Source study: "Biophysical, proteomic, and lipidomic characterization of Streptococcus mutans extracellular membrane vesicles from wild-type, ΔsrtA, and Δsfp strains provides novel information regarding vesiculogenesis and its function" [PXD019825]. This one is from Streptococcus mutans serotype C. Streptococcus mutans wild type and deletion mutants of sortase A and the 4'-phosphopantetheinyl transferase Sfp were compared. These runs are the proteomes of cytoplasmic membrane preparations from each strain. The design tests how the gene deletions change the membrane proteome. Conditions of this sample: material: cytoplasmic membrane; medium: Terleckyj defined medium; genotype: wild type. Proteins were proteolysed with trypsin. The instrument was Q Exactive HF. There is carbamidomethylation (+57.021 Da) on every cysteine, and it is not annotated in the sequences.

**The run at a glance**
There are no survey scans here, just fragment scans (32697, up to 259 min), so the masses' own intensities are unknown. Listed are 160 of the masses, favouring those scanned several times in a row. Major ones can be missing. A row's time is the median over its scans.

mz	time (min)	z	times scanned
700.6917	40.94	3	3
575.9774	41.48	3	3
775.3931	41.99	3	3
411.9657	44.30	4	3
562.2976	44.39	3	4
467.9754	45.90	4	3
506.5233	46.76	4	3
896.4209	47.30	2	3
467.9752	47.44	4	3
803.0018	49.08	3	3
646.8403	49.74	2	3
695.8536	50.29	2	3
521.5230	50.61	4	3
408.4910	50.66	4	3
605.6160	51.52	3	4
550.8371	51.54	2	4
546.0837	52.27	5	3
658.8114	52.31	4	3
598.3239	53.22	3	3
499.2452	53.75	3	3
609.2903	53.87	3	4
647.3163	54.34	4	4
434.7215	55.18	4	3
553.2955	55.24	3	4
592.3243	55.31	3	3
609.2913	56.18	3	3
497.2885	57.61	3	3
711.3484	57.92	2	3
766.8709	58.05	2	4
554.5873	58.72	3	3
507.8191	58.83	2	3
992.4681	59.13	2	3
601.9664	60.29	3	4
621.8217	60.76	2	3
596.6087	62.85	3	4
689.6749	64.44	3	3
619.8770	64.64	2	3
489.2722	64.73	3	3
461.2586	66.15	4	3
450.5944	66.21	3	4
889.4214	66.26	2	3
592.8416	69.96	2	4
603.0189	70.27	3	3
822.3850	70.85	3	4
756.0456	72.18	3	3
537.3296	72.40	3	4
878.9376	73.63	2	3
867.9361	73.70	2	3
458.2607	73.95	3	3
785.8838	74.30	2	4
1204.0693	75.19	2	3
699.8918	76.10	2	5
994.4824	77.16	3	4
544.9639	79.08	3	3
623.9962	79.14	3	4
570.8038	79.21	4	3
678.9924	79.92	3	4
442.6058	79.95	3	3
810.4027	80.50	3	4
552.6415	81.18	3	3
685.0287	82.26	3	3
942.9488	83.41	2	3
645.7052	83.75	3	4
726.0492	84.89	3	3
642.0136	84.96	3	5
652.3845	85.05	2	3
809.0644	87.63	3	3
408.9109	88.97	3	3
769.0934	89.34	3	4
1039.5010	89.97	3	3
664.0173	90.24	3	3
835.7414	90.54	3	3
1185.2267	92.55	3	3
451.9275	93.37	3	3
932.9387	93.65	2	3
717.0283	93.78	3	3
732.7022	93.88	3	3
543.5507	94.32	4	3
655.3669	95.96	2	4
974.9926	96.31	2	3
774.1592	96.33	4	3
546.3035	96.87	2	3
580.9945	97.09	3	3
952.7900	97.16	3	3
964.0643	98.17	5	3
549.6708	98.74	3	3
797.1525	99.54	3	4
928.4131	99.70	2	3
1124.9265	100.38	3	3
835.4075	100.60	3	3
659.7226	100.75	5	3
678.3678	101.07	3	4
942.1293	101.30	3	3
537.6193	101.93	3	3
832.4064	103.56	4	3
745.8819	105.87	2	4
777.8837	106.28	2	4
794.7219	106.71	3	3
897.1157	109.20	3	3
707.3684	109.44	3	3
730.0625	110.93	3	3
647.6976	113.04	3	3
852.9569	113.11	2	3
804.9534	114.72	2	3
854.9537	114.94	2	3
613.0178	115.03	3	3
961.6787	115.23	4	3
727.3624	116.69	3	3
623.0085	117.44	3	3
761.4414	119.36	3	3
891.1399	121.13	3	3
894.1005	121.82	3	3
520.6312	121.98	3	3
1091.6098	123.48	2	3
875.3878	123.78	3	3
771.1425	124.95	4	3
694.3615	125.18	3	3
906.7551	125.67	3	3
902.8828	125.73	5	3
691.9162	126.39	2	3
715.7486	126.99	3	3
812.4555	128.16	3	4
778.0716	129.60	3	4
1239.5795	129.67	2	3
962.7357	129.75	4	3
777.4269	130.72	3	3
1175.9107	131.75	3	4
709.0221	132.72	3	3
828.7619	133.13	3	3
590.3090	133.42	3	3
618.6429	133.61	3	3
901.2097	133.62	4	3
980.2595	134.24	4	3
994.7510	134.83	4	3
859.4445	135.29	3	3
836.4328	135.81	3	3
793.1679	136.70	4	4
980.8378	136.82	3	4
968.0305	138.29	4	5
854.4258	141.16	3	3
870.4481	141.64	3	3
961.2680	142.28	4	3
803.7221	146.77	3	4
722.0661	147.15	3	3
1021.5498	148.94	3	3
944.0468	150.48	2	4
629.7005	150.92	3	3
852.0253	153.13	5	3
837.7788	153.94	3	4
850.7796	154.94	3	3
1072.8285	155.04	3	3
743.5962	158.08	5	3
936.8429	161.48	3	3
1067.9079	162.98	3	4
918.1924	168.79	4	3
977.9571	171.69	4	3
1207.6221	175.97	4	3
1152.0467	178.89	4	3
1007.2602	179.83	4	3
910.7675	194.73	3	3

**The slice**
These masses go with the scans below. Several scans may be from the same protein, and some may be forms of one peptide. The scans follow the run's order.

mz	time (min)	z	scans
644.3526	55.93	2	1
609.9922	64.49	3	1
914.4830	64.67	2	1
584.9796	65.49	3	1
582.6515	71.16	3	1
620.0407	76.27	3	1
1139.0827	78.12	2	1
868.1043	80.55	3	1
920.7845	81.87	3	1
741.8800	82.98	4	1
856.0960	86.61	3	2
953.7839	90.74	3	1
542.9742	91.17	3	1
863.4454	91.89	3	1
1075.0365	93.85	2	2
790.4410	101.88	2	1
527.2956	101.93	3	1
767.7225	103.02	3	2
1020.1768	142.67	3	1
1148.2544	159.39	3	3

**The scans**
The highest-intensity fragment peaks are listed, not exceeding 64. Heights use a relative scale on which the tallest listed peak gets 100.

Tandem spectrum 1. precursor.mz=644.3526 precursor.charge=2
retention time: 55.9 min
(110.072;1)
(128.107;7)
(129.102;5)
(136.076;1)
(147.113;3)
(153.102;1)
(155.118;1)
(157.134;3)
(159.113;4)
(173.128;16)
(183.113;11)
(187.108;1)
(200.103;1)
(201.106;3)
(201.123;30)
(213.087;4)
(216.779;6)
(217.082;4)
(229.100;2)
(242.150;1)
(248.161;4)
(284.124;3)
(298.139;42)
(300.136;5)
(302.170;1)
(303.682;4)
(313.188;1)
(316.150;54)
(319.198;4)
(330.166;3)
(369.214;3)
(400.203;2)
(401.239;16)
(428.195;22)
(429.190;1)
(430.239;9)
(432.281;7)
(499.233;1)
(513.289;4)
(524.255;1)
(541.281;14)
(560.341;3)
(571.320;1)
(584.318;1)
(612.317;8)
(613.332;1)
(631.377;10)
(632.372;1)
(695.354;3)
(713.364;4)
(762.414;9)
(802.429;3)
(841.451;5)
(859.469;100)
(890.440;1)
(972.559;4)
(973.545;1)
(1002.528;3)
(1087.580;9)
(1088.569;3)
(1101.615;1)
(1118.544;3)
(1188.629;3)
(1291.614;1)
First choice: VTDIPMAQIATK
ID confidence: confident
Lower-ranked matches: none in contention
Protein: Carbamoyl phosphate synthase large chain (carB, Q8DUP3)
Peak annotations: y1-H2O at 129.102, y1 at 147.113, a2 at 173.128, b2-H2O at 183.113, int AQ at 200.103, int PM-CO at 201.106, b2 at 201.123, int TD at 217.082, int PM at 229.100, int QI at 242.150, y2 at 248.161, b3-H2O at 298.139, int PMA at 300.136, y3-NH3 at 302.170, int AQI at 313.188, b3 at 316.150, y3 at 319.198, int TDI at 330.166, int PMAQ at 428.195, y8(2+) at 430.239, y4 at 432.281, int PMAQI at 541.281, y5 at 560.341, int PMAQIA at 612.317, y6 at 631.377, y7 at 762.414, y8 at 859.469, y9 at 972.559, y10 at 1087.580, y11 at 1188.629

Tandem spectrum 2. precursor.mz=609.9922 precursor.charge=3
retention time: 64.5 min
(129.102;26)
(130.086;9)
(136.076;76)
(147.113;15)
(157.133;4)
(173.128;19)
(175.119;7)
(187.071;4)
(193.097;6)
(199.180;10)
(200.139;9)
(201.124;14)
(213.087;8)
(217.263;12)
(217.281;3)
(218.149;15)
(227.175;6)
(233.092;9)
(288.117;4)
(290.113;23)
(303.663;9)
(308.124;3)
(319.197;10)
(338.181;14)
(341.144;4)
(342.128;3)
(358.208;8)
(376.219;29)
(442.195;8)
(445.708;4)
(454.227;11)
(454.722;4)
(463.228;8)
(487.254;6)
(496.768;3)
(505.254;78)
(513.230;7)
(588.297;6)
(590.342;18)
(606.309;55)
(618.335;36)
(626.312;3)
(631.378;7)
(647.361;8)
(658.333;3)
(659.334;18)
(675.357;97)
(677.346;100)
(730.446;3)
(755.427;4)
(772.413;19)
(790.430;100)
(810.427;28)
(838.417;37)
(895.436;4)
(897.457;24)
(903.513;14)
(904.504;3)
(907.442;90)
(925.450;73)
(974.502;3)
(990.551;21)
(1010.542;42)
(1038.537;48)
First choice: RFSNIGYSILATEGTAK
ID confidence: confident
Lower-ranked matches: none in contention
Protein: Carbamoyl phosphate synthase large chain (carB, Q8DUP3)
Peak annotations: y1-H2O at 129.102, y1-NH3 at 130.086, immonium Y at 136.076, y1 at 147.113, int EG at 187.071, int IL-CO at 199.180, y2-H2O at 200.139, y2-NH3 at 201.124, y2 at 218.149, int IL at 227.175, int TEG at 288.117, int GYS-H2O at 290.113, int GYS at 308.124, y3 at 319.197, b6(2+) at 338.181, y4-H2O at 358.208, y4 at 376.219, b8-H2O(2+) at 454.227, b8(2+) at 463.228, y5-H2O at 487.254, b4 at 505.254, y6-H2O at 588.297, a5 at 590.342, y6 at 606.309, b5 at 618.335, a6 at 647.361, b6-NH3 at 658.333, y7-H2O at 659.334, b6 at 675.357, y7 at 677.346, y8-H2O at 772.413, y8 at 790.430, a7 at 810.427, b7 at 838.417, a8 at 897.457, y9 at 903.513, b8-H2O at 907.442, b8 at 925.450, y10 at 990.551, a9 at 1010.542, b9 at 1038.537

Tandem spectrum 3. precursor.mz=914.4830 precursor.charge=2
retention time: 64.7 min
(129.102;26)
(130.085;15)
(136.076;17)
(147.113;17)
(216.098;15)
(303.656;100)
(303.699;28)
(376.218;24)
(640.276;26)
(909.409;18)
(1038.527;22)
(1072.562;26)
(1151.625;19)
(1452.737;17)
The same neutral mass as scan 2, at another charge and at about the same time. The peaks in common include that scan's b9, y1 and y4.
First choice: RFSNIGYSILATEGTAK
ID confidence: probable
Lower-ranked matches: none in contention
Protein: Carbamoyl phosphate synthase large chain (carB, Q8DUP3)
Peak annotations: y1-H2O at 129.102, y1-NH3 at 130.085, immonium Y at 136.076, y1 at 147.113, y4 at 376.218, b9 at 1038.527, b10 at 1151.625, b13 at 1452.737

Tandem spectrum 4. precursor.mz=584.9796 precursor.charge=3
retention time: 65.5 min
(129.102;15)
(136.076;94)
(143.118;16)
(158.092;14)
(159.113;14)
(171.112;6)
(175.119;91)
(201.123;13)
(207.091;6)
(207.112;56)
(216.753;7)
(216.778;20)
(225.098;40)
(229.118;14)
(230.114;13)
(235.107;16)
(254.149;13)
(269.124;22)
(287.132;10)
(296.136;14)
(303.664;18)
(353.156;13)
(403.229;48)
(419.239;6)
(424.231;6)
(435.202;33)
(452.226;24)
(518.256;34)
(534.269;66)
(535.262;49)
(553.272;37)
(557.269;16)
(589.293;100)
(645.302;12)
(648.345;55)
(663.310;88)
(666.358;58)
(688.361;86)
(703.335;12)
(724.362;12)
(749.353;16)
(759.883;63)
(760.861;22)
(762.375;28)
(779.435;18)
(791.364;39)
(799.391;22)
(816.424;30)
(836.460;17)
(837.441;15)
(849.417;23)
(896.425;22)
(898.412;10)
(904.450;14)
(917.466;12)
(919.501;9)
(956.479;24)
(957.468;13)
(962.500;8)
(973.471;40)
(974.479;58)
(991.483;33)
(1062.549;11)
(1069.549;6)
First choice: SHAGVTILGTQVADLDR
ID confidence: confident
Lower-ranked matches: none in contention
Protein: Carbamoyl phosphate synthase large chain (carB, Q8DUP3)
Peak annotations: int LG-CO at 143.118, y1-NH3 at 158.092, int LG at 171.112, y1 at 175.119, int VT at 201.123, b2 at 225.098, int DL at 229.118, int TQ at 230.114, int GTQ-H2O at 269.124, int GTQ at 287.132, b3 at 296.136, b4 at 353.156, y3 at 403.229, a5 at 424.231, b5 at 452.226, y4 at 518.256, b6-H2O at 535.262, b6 at 553.272, y5 at 589.293, b7-H2O at 648.345, b7 at 666.358, y6 at 688.361, b8 at 779.435, y7-NH3 at 799.391, y7 at 816.424, b9 at 836.460, y8 at 917.466, b10-H2O at 919.501, y9-H2O at 956.479, y9-NH3 at 957.468, y9 at 974.479

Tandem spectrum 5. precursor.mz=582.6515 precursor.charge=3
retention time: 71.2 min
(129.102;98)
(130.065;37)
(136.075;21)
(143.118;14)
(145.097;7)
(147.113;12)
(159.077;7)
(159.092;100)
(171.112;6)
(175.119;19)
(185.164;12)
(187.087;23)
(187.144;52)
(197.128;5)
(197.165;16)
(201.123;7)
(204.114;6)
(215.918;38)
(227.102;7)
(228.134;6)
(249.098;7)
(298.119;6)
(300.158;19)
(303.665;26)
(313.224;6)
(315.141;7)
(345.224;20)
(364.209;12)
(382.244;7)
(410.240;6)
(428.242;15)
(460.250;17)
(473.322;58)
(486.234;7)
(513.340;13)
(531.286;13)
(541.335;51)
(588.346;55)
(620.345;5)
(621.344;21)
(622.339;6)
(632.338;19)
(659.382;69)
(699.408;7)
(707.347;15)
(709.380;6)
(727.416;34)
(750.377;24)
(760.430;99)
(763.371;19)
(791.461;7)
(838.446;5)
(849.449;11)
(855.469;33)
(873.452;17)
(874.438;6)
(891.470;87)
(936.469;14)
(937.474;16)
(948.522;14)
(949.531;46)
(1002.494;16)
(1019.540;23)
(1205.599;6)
First choice: KIADIWQMTADAVRK
ID confidence: confident
Lower-ranked matches: none in contention
Protein: Carbamoyl phosphate synthase large chain (carB, Q8DUP3)
Peak annotations: y1-H2O at 129.102, int AV-CO at 143.118, y1 at 147.113, immonium W at 159.092, int AV at 171.112, b3 at 313.224, b6(2+) at 364.209, b4-H2O at 410.240, b4 at 428.242, y4 at 473.322, int ADIW at 486.234, a5 at 513.340, b5 at 541.335, y5 at 588.346, y6 at 659.382, b6 at 727.416, y7 at 760.430, b7-NH3 at 838.446, b7 at 855.469, y8-H2O at 873.452, y8-NH3 at 874.438, y8 at 891.470, y9-NH3 at 1002.494, y9 at 1019.540, y10 at 1205.599

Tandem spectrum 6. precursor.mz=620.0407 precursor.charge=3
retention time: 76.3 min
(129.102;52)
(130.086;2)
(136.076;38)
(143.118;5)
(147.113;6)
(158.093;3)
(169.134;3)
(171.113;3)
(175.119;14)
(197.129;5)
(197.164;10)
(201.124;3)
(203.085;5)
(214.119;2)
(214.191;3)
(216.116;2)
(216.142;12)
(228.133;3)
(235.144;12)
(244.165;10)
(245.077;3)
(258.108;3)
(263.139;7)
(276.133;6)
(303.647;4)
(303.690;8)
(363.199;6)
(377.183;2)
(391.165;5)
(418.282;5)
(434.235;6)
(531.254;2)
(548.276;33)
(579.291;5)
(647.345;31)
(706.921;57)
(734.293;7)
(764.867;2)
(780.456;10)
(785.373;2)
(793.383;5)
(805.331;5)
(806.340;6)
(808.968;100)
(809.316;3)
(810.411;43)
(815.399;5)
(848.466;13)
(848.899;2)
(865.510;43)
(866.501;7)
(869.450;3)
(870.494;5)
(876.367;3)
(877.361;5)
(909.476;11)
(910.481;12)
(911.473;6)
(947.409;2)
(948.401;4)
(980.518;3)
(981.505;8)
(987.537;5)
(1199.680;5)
First choice: KIGFPVLVRPSYVLGGR
ID confidence: probable
Lower-ranked matches: none in contention
Protein: Carbamoyl phosphate synthase large chain (carB, Q8DUP3)
Peak annotations: immonium Y at 136.076, int IG-CO at 143.118, y1-NH3 at 158.093, int PV-CO at 169.134, int IG at 171.113, y1 at 175.119, int PV at 197.129, a2 at 214.191, int LGG at 228.133, int YV-CO at 235.144, int YV at 263.139, y6-NH3 at 647.345, y13(2+) at 706.921, y14(2+) at 780.456, y15(2+) at 808.968, y8 at 848.466, y16(2+) at 865.510, y9-NH3 at 987.537, y11-NH3 at 1199.680

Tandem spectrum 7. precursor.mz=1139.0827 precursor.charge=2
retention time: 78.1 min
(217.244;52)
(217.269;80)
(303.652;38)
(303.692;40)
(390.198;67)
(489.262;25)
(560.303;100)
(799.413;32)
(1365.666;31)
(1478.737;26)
First choice: KALEDELLQNEATYVAVNEK
ID confidence: probable
Lower-ranked matches: none in contention
Protein: DUF2079 domain-containing protein (SMU_2075c, Q8DRY1)
Peak annotations: y3 at 390.198, y4 at 489.262, y5 at 560.303, b7 at 799.413, y12 at 1365.666, y13 at 1478.737

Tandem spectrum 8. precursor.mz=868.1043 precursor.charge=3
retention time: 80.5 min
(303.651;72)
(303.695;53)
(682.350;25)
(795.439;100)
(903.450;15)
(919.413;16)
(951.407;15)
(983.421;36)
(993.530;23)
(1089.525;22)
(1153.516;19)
First choice: ERPDAILPTLGGQTGLNM(+15.99)AM(+15.99)ELSR
ID confidence: possible
Lower-ranked matches: none in contention
Protein: Carbamoyl phosphate synthase large chain (carB, Q8DUP3), if the peptide is right
Peak annotations: b6 at 682.350, b7 at 795.439, y8 at 983.421, b9 at 993.530, y10-CH4SO at 1089.525, y10 at 1153.516

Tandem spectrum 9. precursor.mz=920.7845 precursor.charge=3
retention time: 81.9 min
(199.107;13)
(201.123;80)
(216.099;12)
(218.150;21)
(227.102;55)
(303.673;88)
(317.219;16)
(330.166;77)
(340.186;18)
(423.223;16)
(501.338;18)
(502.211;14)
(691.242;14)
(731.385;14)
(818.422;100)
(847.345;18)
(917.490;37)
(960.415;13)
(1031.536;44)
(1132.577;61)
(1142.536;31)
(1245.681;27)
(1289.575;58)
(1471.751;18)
First choice: SLEIGVYHNEM(+15.99)PELTNVSDDALVAK
ID confidence: confident
Lower-ranked matches: none in contention
Protein: Carbamoyl phosphate synthase large chain (carB, Q8DUP3)
Peak annotations: int PE-CO at 199.107, b2 at 201.123, int TN at 216.099, y2 at 218.150, int PE at 227.102, y3 at 317.219, b3 at 330.166, int PEL at 340.186, y5 at 501.338, y7 at 731.385, y8 at 818.422, y9 at 917.490, y10 at 1031.536, y11 at 1132.577, b10 at 1142.536, y12 at 1245.681, b11 at 1289.575, y14 at 1471.751

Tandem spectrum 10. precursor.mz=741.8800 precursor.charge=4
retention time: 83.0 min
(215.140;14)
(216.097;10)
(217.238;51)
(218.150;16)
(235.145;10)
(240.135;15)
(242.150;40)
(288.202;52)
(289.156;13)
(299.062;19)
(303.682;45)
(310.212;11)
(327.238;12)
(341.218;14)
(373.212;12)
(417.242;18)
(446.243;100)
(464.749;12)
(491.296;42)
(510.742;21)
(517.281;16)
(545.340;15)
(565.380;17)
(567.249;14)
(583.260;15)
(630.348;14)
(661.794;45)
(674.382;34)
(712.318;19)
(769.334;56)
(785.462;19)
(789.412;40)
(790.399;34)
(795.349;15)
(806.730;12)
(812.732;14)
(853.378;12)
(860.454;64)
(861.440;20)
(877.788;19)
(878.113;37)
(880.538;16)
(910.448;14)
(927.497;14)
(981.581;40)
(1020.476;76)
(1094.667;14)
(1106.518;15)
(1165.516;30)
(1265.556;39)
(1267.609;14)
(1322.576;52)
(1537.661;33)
First choice: IGYPVIVRPAFTLGGTGGGMCADEKELR
ID confidence: probable
Lower-ranked matches: none in contention
Protein: Carbamoyl phosphate synthase large chain (carB, Q8DUP3)
Peak annotations: int TL at 215.140, int GGT at 216.097, y2 at 288.202, int PVI at 310.212, y3 at 417.242, y8(2+) at 510.742, y4 at 545.340, int PVIVR at 565.380, y9-H2O(2+) at 567.249, y12(2+) at 661.794, y5 at 674.382, y13(2+) at 712.318, y15(2+) at 769.334, y6 at 789.412, y7 at 860.454, y25(3+) at 877.788, b8-H2O at 880.538, y8 at 1020.476, y11 at 1265.556, y12 at 1322.576, y15 at 1537.661

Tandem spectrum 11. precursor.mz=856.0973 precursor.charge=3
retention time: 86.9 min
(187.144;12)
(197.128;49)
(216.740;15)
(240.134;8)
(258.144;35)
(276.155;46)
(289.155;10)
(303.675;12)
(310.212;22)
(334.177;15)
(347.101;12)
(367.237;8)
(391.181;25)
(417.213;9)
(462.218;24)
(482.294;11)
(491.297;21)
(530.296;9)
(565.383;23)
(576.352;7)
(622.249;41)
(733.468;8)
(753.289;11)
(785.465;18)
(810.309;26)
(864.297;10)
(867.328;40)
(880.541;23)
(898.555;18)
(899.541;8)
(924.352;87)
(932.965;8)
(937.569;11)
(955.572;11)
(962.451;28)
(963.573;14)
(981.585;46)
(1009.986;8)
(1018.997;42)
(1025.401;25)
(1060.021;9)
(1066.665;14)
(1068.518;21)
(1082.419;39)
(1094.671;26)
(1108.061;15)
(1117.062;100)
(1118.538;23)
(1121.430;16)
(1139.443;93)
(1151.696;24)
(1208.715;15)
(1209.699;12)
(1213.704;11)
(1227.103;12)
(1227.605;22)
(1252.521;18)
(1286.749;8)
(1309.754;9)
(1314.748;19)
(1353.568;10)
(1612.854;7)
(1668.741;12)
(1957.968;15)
Compared with scan 10, this peptide measures about 398.22 Da lighter. Shifted by that mass: scan 10's y5 to 276.155 (y2 here), y6 to 391.181 (y3 here), y8 to 622.249 (y5 here), y11 to 867.328 (y8 here), y12 to 924.352 (y9 here).
First choice: IGYPVIVRPAFTLGGTGGGMCADEK
ID confidence: confident
Lower-ranked matches: none in contention
Protein: Carbamoyl phosphate synthase large chain (carB, Q8DUP3)
Peak annotations: int PV at 197.128, y2-H2O at 258.144, y2 at 276.155, int PVI at 310.212, b3 at 334.177, int CAD at 347.101, y3 at 391.181, int GYPV at 417.213, y4 at 462.218, b5 at 530.296, int PVIVR at 565.383, y5 at 622.249, y6 at 753.289, y7 at 810.309, y8 at 867.328, b8-H2O at 880.541, b8 at 898.555, y9 at 924.352, y19(2+) at 962.451, y20-H2O(2+) at 1009.986, y20(2+) at 1018.997, y10 at 1025.401, y21-NH3(2+) at 1060.021, y21(2+) at 1068.518, y11 at 1082.419, y22-H2O(2+) at 1108.061, y22(2+) at 1117.062, y12-H2O at 1121.430, y12 at 1139.443, b11 at 1213.704, y24(2+) at 1227.103, y24(2+) iso1 at 1227.605, y13 at 1252.521, b12 at 1314.748, y14 at 1353.568, y17 at 1668.741

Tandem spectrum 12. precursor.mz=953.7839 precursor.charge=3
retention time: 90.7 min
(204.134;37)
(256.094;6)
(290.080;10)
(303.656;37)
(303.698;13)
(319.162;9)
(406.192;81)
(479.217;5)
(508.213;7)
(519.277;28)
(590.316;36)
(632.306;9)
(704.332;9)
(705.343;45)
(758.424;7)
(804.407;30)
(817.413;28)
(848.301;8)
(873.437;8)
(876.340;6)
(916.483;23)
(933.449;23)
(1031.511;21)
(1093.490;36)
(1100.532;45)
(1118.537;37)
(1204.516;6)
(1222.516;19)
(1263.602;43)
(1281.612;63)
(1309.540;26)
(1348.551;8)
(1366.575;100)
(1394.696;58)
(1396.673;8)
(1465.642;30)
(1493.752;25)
First choice: ASPDHPVLVDSYLVGSECEVDAISDGK
ID confidence: confident
Lower-ranked matches: none in contention
Protein: Carbamoyl phosphate synthase large chain (carB, Q8DUP3)
Peak annotations: y2 at 204.134, int EC at 290.080, y3 at 319.162, y4 at 406.192, b5 at 508.213, y5 at 519.277, y6 at 590.316, b12-H2O(2+) at 632.306, b7 at 704.332, y7 at 705.343, y8 at 804.407, b8 at 817.413, b9 at 916.483, y9 at 933.449, b10 at 1031.511, y10 at 1093.490, b11-H2O at 1100.532, b11 at 1118.537, y11-H2O at 1204.516, y11 at 1222.516, b12-H2O at 1263.602, b12 at 1281.612, y12 at 1309.540, y13-H2O at 1348.551, y13 at 1366.575, b13 at 1394.696, y14 at 1465.642, b14 at 1493.752

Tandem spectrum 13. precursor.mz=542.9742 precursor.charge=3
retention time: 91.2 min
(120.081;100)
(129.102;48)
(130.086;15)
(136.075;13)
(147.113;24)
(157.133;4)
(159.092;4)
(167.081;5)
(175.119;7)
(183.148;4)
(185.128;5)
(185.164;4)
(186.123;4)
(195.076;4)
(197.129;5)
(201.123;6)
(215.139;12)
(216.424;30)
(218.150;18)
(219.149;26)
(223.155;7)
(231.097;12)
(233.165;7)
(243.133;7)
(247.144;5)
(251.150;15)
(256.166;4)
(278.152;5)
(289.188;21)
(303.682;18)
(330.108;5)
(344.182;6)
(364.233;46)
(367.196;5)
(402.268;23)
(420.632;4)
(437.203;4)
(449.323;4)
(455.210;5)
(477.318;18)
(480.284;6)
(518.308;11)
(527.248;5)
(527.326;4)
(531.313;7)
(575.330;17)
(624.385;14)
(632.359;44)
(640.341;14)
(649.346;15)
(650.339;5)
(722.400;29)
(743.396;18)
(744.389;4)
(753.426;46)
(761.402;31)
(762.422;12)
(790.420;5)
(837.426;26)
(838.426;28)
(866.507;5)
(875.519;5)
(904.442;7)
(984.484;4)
First choice: LLHIFEIETELAAK
ID confidence: confident
Lower-ranked matches: none in contention
Protein: Carbamoyl phosphate synthase large chain (carB, Q8DUP3)
Peak annotations: immonium F at 120.081, y1-H2O at 129.102, y1-NH3 at 130.086, y1 at 147.113, int LA-CO at 157.133, int LA at 185.128, y2-NH3 at 201.123, int EI-CO at 215.139, y2 at 218.150, int LH-CO at 223.155, int ET at 231.097, int EI at 243.133, int LH at 251.150, int LAA at 256.166, y3 at 289.188, int IET at 344.182, b3 at 364.233, y4 at 402.268, a4 at 449.323, b4 at 477.318, y5 at 531.313, b5 at 624.385, y6 at 632.359, y7-H2O at 743.396, b6 at 753.426, y7 at 761.402, b7 at 866.507

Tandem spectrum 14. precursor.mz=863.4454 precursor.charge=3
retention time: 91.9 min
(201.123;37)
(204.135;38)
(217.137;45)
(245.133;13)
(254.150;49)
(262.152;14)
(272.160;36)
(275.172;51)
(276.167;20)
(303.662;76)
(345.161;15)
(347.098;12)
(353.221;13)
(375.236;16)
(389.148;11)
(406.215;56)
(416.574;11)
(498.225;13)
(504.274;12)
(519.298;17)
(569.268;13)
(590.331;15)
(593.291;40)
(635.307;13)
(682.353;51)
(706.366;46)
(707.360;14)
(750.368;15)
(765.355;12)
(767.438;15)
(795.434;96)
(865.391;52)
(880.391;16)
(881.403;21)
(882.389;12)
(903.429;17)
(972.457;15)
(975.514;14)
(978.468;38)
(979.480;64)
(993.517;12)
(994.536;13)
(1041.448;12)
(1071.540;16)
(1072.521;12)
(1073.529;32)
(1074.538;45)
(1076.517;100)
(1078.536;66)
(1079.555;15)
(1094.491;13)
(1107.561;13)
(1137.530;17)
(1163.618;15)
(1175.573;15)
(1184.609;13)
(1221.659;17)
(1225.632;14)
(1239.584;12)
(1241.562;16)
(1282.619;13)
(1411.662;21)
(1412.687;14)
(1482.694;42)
First choice: ERPDAILPTLGGQTGLNM(+15.99)AMELSR as its M+2 isotope
ID confidence: probable
Lower-ranked matches: none in contention
Protein: Carbamoyl phosphate synthase large chain (carB, Q8DUP3)
Peak annotations: y2 at 262.152, y3 at 375.236, b4 at 498.225, y4 at 504.274, b5 at 569.268, y5 at 635.307, b6 at 682.353, y6 at 706.366, a7 at 767.438, b7 at 795.434, y8-CH4SO at 903.429, b9-H2O at 975.514, b9 at 993.517, y10 at 1137.530

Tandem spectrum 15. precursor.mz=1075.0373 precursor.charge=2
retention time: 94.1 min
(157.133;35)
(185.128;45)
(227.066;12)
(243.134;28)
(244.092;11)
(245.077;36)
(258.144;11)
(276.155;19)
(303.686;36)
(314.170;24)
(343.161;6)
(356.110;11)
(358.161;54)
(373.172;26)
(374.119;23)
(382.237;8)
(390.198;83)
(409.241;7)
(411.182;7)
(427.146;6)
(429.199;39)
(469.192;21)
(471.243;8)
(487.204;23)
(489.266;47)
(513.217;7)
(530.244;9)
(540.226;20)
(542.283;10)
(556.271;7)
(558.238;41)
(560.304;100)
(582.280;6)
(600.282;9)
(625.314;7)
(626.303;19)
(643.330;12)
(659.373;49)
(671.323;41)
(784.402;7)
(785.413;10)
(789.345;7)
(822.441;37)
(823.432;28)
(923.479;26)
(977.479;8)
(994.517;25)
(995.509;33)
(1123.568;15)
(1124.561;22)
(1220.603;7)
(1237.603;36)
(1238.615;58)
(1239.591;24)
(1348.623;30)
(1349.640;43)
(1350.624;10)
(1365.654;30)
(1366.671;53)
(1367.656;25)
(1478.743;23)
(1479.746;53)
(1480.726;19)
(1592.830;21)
Relative to scan 7, this peptide measures about 128.09 Da lighter. Recurring here: that scan's y3, y4, y5, y12 and y13. Moved by the same mass: that scan's b7 to 671.323 (b6 here).
First choice: ALEDELLQNEATYVAVNEK
ID confidence: confident
Lower-ranked matches: none in contention
Protein: DUF2079 domain-containing protein (SMU_2075c, Q8DRY1)
Peak annotations: a2 at 157.133, b2 at 185.128, int ED-H2O at 227.066, int LE at 243.134, int NE at 244.092, int ED at 245.077, y2-H2O at 258.144, y2 at 276.155, b3 at 314.170, int VNE at 343.161, int EDE-H2O at 356.110, int LED at 358.161, y3-NH3 at 373.172, int EDE at 374.119, y3 at 390.198, b4-H2O at 411.182, b4 at 429.199, int DELL at 471.243, int LEDE at 487.204, y4 at 489.266, a5 at 530.244, b5-H2O at 540.226, b5 at 558.238, y5 at 560.304, a6 at 643.330, y6 at 659.373, b6 at 671.323, b7 at 784.402, y7 at 822.441, y8 at 923.479, y9 at 994.517, y10 at 1123.568, y11 at 1237.603, y12-NH3 at 1348.623, y12 at 1365.654, y13 at 1478.743

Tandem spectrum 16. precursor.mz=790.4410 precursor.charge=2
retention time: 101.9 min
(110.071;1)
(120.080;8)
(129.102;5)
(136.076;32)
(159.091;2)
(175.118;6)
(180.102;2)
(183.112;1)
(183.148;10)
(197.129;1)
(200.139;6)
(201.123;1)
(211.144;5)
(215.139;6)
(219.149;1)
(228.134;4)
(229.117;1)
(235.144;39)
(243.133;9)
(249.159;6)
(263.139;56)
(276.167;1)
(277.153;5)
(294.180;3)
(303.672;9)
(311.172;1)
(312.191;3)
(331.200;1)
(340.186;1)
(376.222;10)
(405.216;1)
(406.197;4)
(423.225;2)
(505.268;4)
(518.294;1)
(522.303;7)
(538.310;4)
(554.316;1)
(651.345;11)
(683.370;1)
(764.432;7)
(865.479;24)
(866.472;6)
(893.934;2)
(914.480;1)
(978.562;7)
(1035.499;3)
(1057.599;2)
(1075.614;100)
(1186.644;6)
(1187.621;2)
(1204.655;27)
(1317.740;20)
First choice: VYIEPITIEFVTR
ID confidence: confident
Lower-ranked matches: none in contention
Protein: Carbamoyl phosphate synthase large chain (carB, Q8DUP3)
Peak annotations: immonium F at 120.080, immonium Y at 136.076, y1 at 175.118, int VT-H2O at 183.112, int PI-CO at 183.148, int IT-H2O at 197.129, int VT at 201.123, int PI at 211.144, int IT at 215.139, a2 at 235.144, int IE at 243.133, int YI-CO at 249.159, b2 at 263.139, y2 at 276.167, int YI at 277.153, int PIT-H2O at 294.180, int PIT at 312.191, int IEP at 340.186, b3 at 376.222, int YIE at 406.197, b4 at 505.268, y4 at 522.303, y9(2+) at 538.310, int PITIE at 554.316, y5 at 651.345, y6 at 764.432, y7 at 865.479, y8 at 978.562, y9-H2O at 1057.599, y9 at 1075.614, y10-H2O at 1186.644, y10 at 1204.655, y11 at 1317.740

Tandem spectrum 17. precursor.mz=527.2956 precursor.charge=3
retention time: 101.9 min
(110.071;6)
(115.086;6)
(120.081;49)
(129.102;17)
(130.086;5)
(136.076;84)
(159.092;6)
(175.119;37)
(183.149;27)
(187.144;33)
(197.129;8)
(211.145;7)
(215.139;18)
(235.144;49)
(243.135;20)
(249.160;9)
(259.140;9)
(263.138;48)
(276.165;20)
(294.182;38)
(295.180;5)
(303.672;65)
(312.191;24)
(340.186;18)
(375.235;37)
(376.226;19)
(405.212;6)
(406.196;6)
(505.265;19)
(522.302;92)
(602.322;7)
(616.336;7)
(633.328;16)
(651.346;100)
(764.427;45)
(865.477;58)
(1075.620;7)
Same neutral mass as scan 16, in a different charge state and at about the same time. Recurring here: scan 16's b4, y1, y2, y4, y5, y6, y7 and y9.
First choice: VYIEPITIEFVTR
ID confidence: confident
Lower-ranked matches: none in contention
Protein: Carbamoyl phosphate synthase large chain (carB, Q8DUP3)
Peak annotations: immonium F at 120.081, immonium Y at 136.076, y1 at 175.119, int PI-CO at 183.149, int IT-CO at 187.144, int IT-H2O at 197.129, int PI at 211.145, int IT at 215.139, a2 at 235.144, int IE at 243.135, y2-NH3 at 259.140, b2 at 263.138, y2 at 276.165, int PIT-H2O at 294.182, int PIT at 312.191, int IEP at 340.186, y3 at 375.235, b3 at 376.226, int YIE at 406.196, b4 at 505.265, y4 at 522.302, b5 at 602.322, y5-H2O at 633.328, y5 at 651.346, y6 at 764.427, y7 at 865.477, y9 at 1075.620

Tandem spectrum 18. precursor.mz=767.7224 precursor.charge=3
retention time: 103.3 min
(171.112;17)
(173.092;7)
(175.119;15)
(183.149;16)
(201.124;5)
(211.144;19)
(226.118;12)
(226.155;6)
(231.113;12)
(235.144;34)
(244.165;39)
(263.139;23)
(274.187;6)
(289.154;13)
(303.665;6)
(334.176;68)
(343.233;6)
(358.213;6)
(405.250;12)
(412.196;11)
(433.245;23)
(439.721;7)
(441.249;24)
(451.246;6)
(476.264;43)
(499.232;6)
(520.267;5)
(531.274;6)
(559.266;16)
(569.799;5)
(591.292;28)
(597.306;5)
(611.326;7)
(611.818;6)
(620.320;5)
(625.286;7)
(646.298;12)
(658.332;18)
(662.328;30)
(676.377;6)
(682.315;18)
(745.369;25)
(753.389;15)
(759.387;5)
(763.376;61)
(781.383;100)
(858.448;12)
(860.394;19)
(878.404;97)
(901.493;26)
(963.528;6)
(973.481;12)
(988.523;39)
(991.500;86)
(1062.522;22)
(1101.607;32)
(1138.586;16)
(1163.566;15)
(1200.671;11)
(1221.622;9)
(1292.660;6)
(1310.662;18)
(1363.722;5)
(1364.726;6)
First choice: SSAIEHGVPLFTALDTADAMVR
ID confidence: confident
Lower-ranked matches: none in contention
Protein: Carbamoyl phosphate synthase large chain (carB, Q8DUP3)
Peak annotations: int TA at 173.092, y1 at 175.119, int PL-CO at 183.149, int PL at 211.144, y2 at 274.187, int PLF at 358.213, int LFTA at 433.245, b9(2+) at 439.721, y4 at 476.264, b11(2+) at 569.799, y5 at 591.292, b12(2+) at 620.320, y6 at 662.328, b7 at 682.315, y7-H2O at 745.369, a8 at 753.389, y7 at 763.376, b8 at 781.383, y8-H2O at 860.394, y8 at 878.404, y9-H2O at 973.481, y10 at 1062.522, b11 at 1138.586, y11 at 1163.566, b12-H2O at 1221.622, b13-H2O at 1292.660, b13 at 1310.662

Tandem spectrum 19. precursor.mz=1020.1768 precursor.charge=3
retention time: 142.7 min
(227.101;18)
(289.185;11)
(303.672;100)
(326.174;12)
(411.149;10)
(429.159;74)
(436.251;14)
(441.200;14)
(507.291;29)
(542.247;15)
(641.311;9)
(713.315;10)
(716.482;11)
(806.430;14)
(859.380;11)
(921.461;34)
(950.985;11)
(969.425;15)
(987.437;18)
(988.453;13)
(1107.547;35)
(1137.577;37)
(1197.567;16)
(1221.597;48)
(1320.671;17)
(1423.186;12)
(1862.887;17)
First choice: QLMEDLEQPIPESDIVNSVDEAVAFAAK
ID confidence: probable
Lower-ranked matches: none in contention
Protein: Carbamoyl phosphate synthase large chain (carB, Q8DUP3)
Peak annotations: int PE at 227.101, y3 at 289.185, int PESD at 429.159, y4 at 436.251, y5 at 507.291, int PESDIV at 641.311, b6-NH3 at 713.315, y8 at 806.430, b7 at 859.380, y9 at 921.461, b8-H2O at 969.425, b8 at 987.437, y11 at 1107.547, b10 at 1197.567, y12 at 1221.597, y13 at 1320.671

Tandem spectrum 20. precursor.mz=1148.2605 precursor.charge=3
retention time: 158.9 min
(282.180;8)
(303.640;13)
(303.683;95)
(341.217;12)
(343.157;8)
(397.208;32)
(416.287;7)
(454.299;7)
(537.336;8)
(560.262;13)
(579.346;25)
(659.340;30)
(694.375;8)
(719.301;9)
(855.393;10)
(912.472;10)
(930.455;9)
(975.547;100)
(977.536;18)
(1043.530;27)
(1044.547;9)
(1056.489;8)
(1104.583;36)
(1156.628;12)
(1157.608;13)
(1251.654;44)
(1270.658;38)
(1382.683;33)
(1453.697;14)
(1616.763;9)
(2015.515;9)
First choice: IAVGLTLDEMINPVTGTTYAMFEPALDYVVAK
ID confidence: probable
Lower-ranked matches: none in contention
Protein: Carbamoyl phosphate synthase large chain (carB, Q8DUP3)
Peak annotations: int PAL at 282.180, b4 at 341.217, int PALD at 397.208, y4 at 416.287, b5 at 454.299, b6-H2O at 537.336, y5 at 579.346, int PALDYV at 659.340, y6 at 694.375, y9 at 975.547, b10 at 1043.530, y10 at 1104.583, b11 at 1156.628, y11 at 1251.654, b12 at 1270.658, y12 at 1382.683, y14 at 1616.763

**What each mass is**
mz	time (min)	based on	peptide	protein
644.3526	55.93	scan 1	VTDIPMAQIATK	carB
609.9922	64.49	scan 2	RFSNIGYSILATEGTAK	carB
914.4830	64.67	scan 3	RFSNIGYSILATEGTAK	carB
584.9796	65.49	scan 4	SHAGVTILGTQVADLDR	carB
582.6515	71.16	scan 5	KIADIWQMTADAVRK	carB
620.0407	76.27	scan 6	KIGFPVLVRPSYVLGGR	carB
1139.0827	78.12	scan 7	KALEDELLQNEATYVAVNEK	DUF2079 domain-containing protein (Q8DRY1)
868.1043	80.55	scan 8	ERPDAILPTLGGQTGLNM(+15.99)AM(+15.99)ELSR (uncertain)	carB, if the peptide is right
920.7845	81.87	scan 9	SLEIGVYHNEM(+15.99)PELTNVSDDALVAK	carB
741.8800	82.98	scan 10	IGYPVIVRPAFTLGGTGGGMCADEKELR	carB
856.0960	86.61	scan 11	IGYPVIVRPAFTLGGTGGGMCADEK	carB
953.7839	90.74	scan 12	ASPDHPVLVDSYLVGSECEVDAISDGK	carB
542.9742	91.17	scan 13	LLHIFEIETELAAK	carB
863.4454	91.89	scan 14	ERPDAILPTLGGQTGLNM(+15.99)AMELSR as its M+2 isotope	carB
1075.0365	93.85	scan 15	ALEDELLQNEATYVAVNEK	DUF2079 domain-containing protein (Q8DRY1)
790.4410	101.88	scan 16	VYIEPITIEFVTR	carB
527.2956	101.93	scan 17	VYIEPITIEFVTR	carB
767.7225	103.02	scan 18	SSAIEHGVPLFTALDTADAMVR	carB
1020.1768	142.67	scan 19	QLMEDLEQPIPESDIVNSVDEAVAFAAK	carB
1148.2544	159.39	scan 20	IAVGLTLDEMINPVTGTTYAMFEPALDYVVAK	carB

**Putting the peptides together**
- Scans 1, 2, 3, 4, 5, 6, 9, 10, 11, 12, 13, 14, 16, 17, 18, 19 and 20: 15 peptides of Carbamoyl phosphate synthase large chain (carB, Q8DUP3). These scans cover residues 64-76, 81-104, 134-189, 325-356, 399-423, 462-475, 494-508, 647-663, 699-715, 736-762, 847-858, 956-972 and 1026-1047 of its 1059 residues. Scan 8 may belong here too.
- Scans 7 and 15: 2 peptides of DUF2079 domain-containing protein (SMU_2075c, Q8DRY1). These scans cover residues 471-490 of its 523 residues.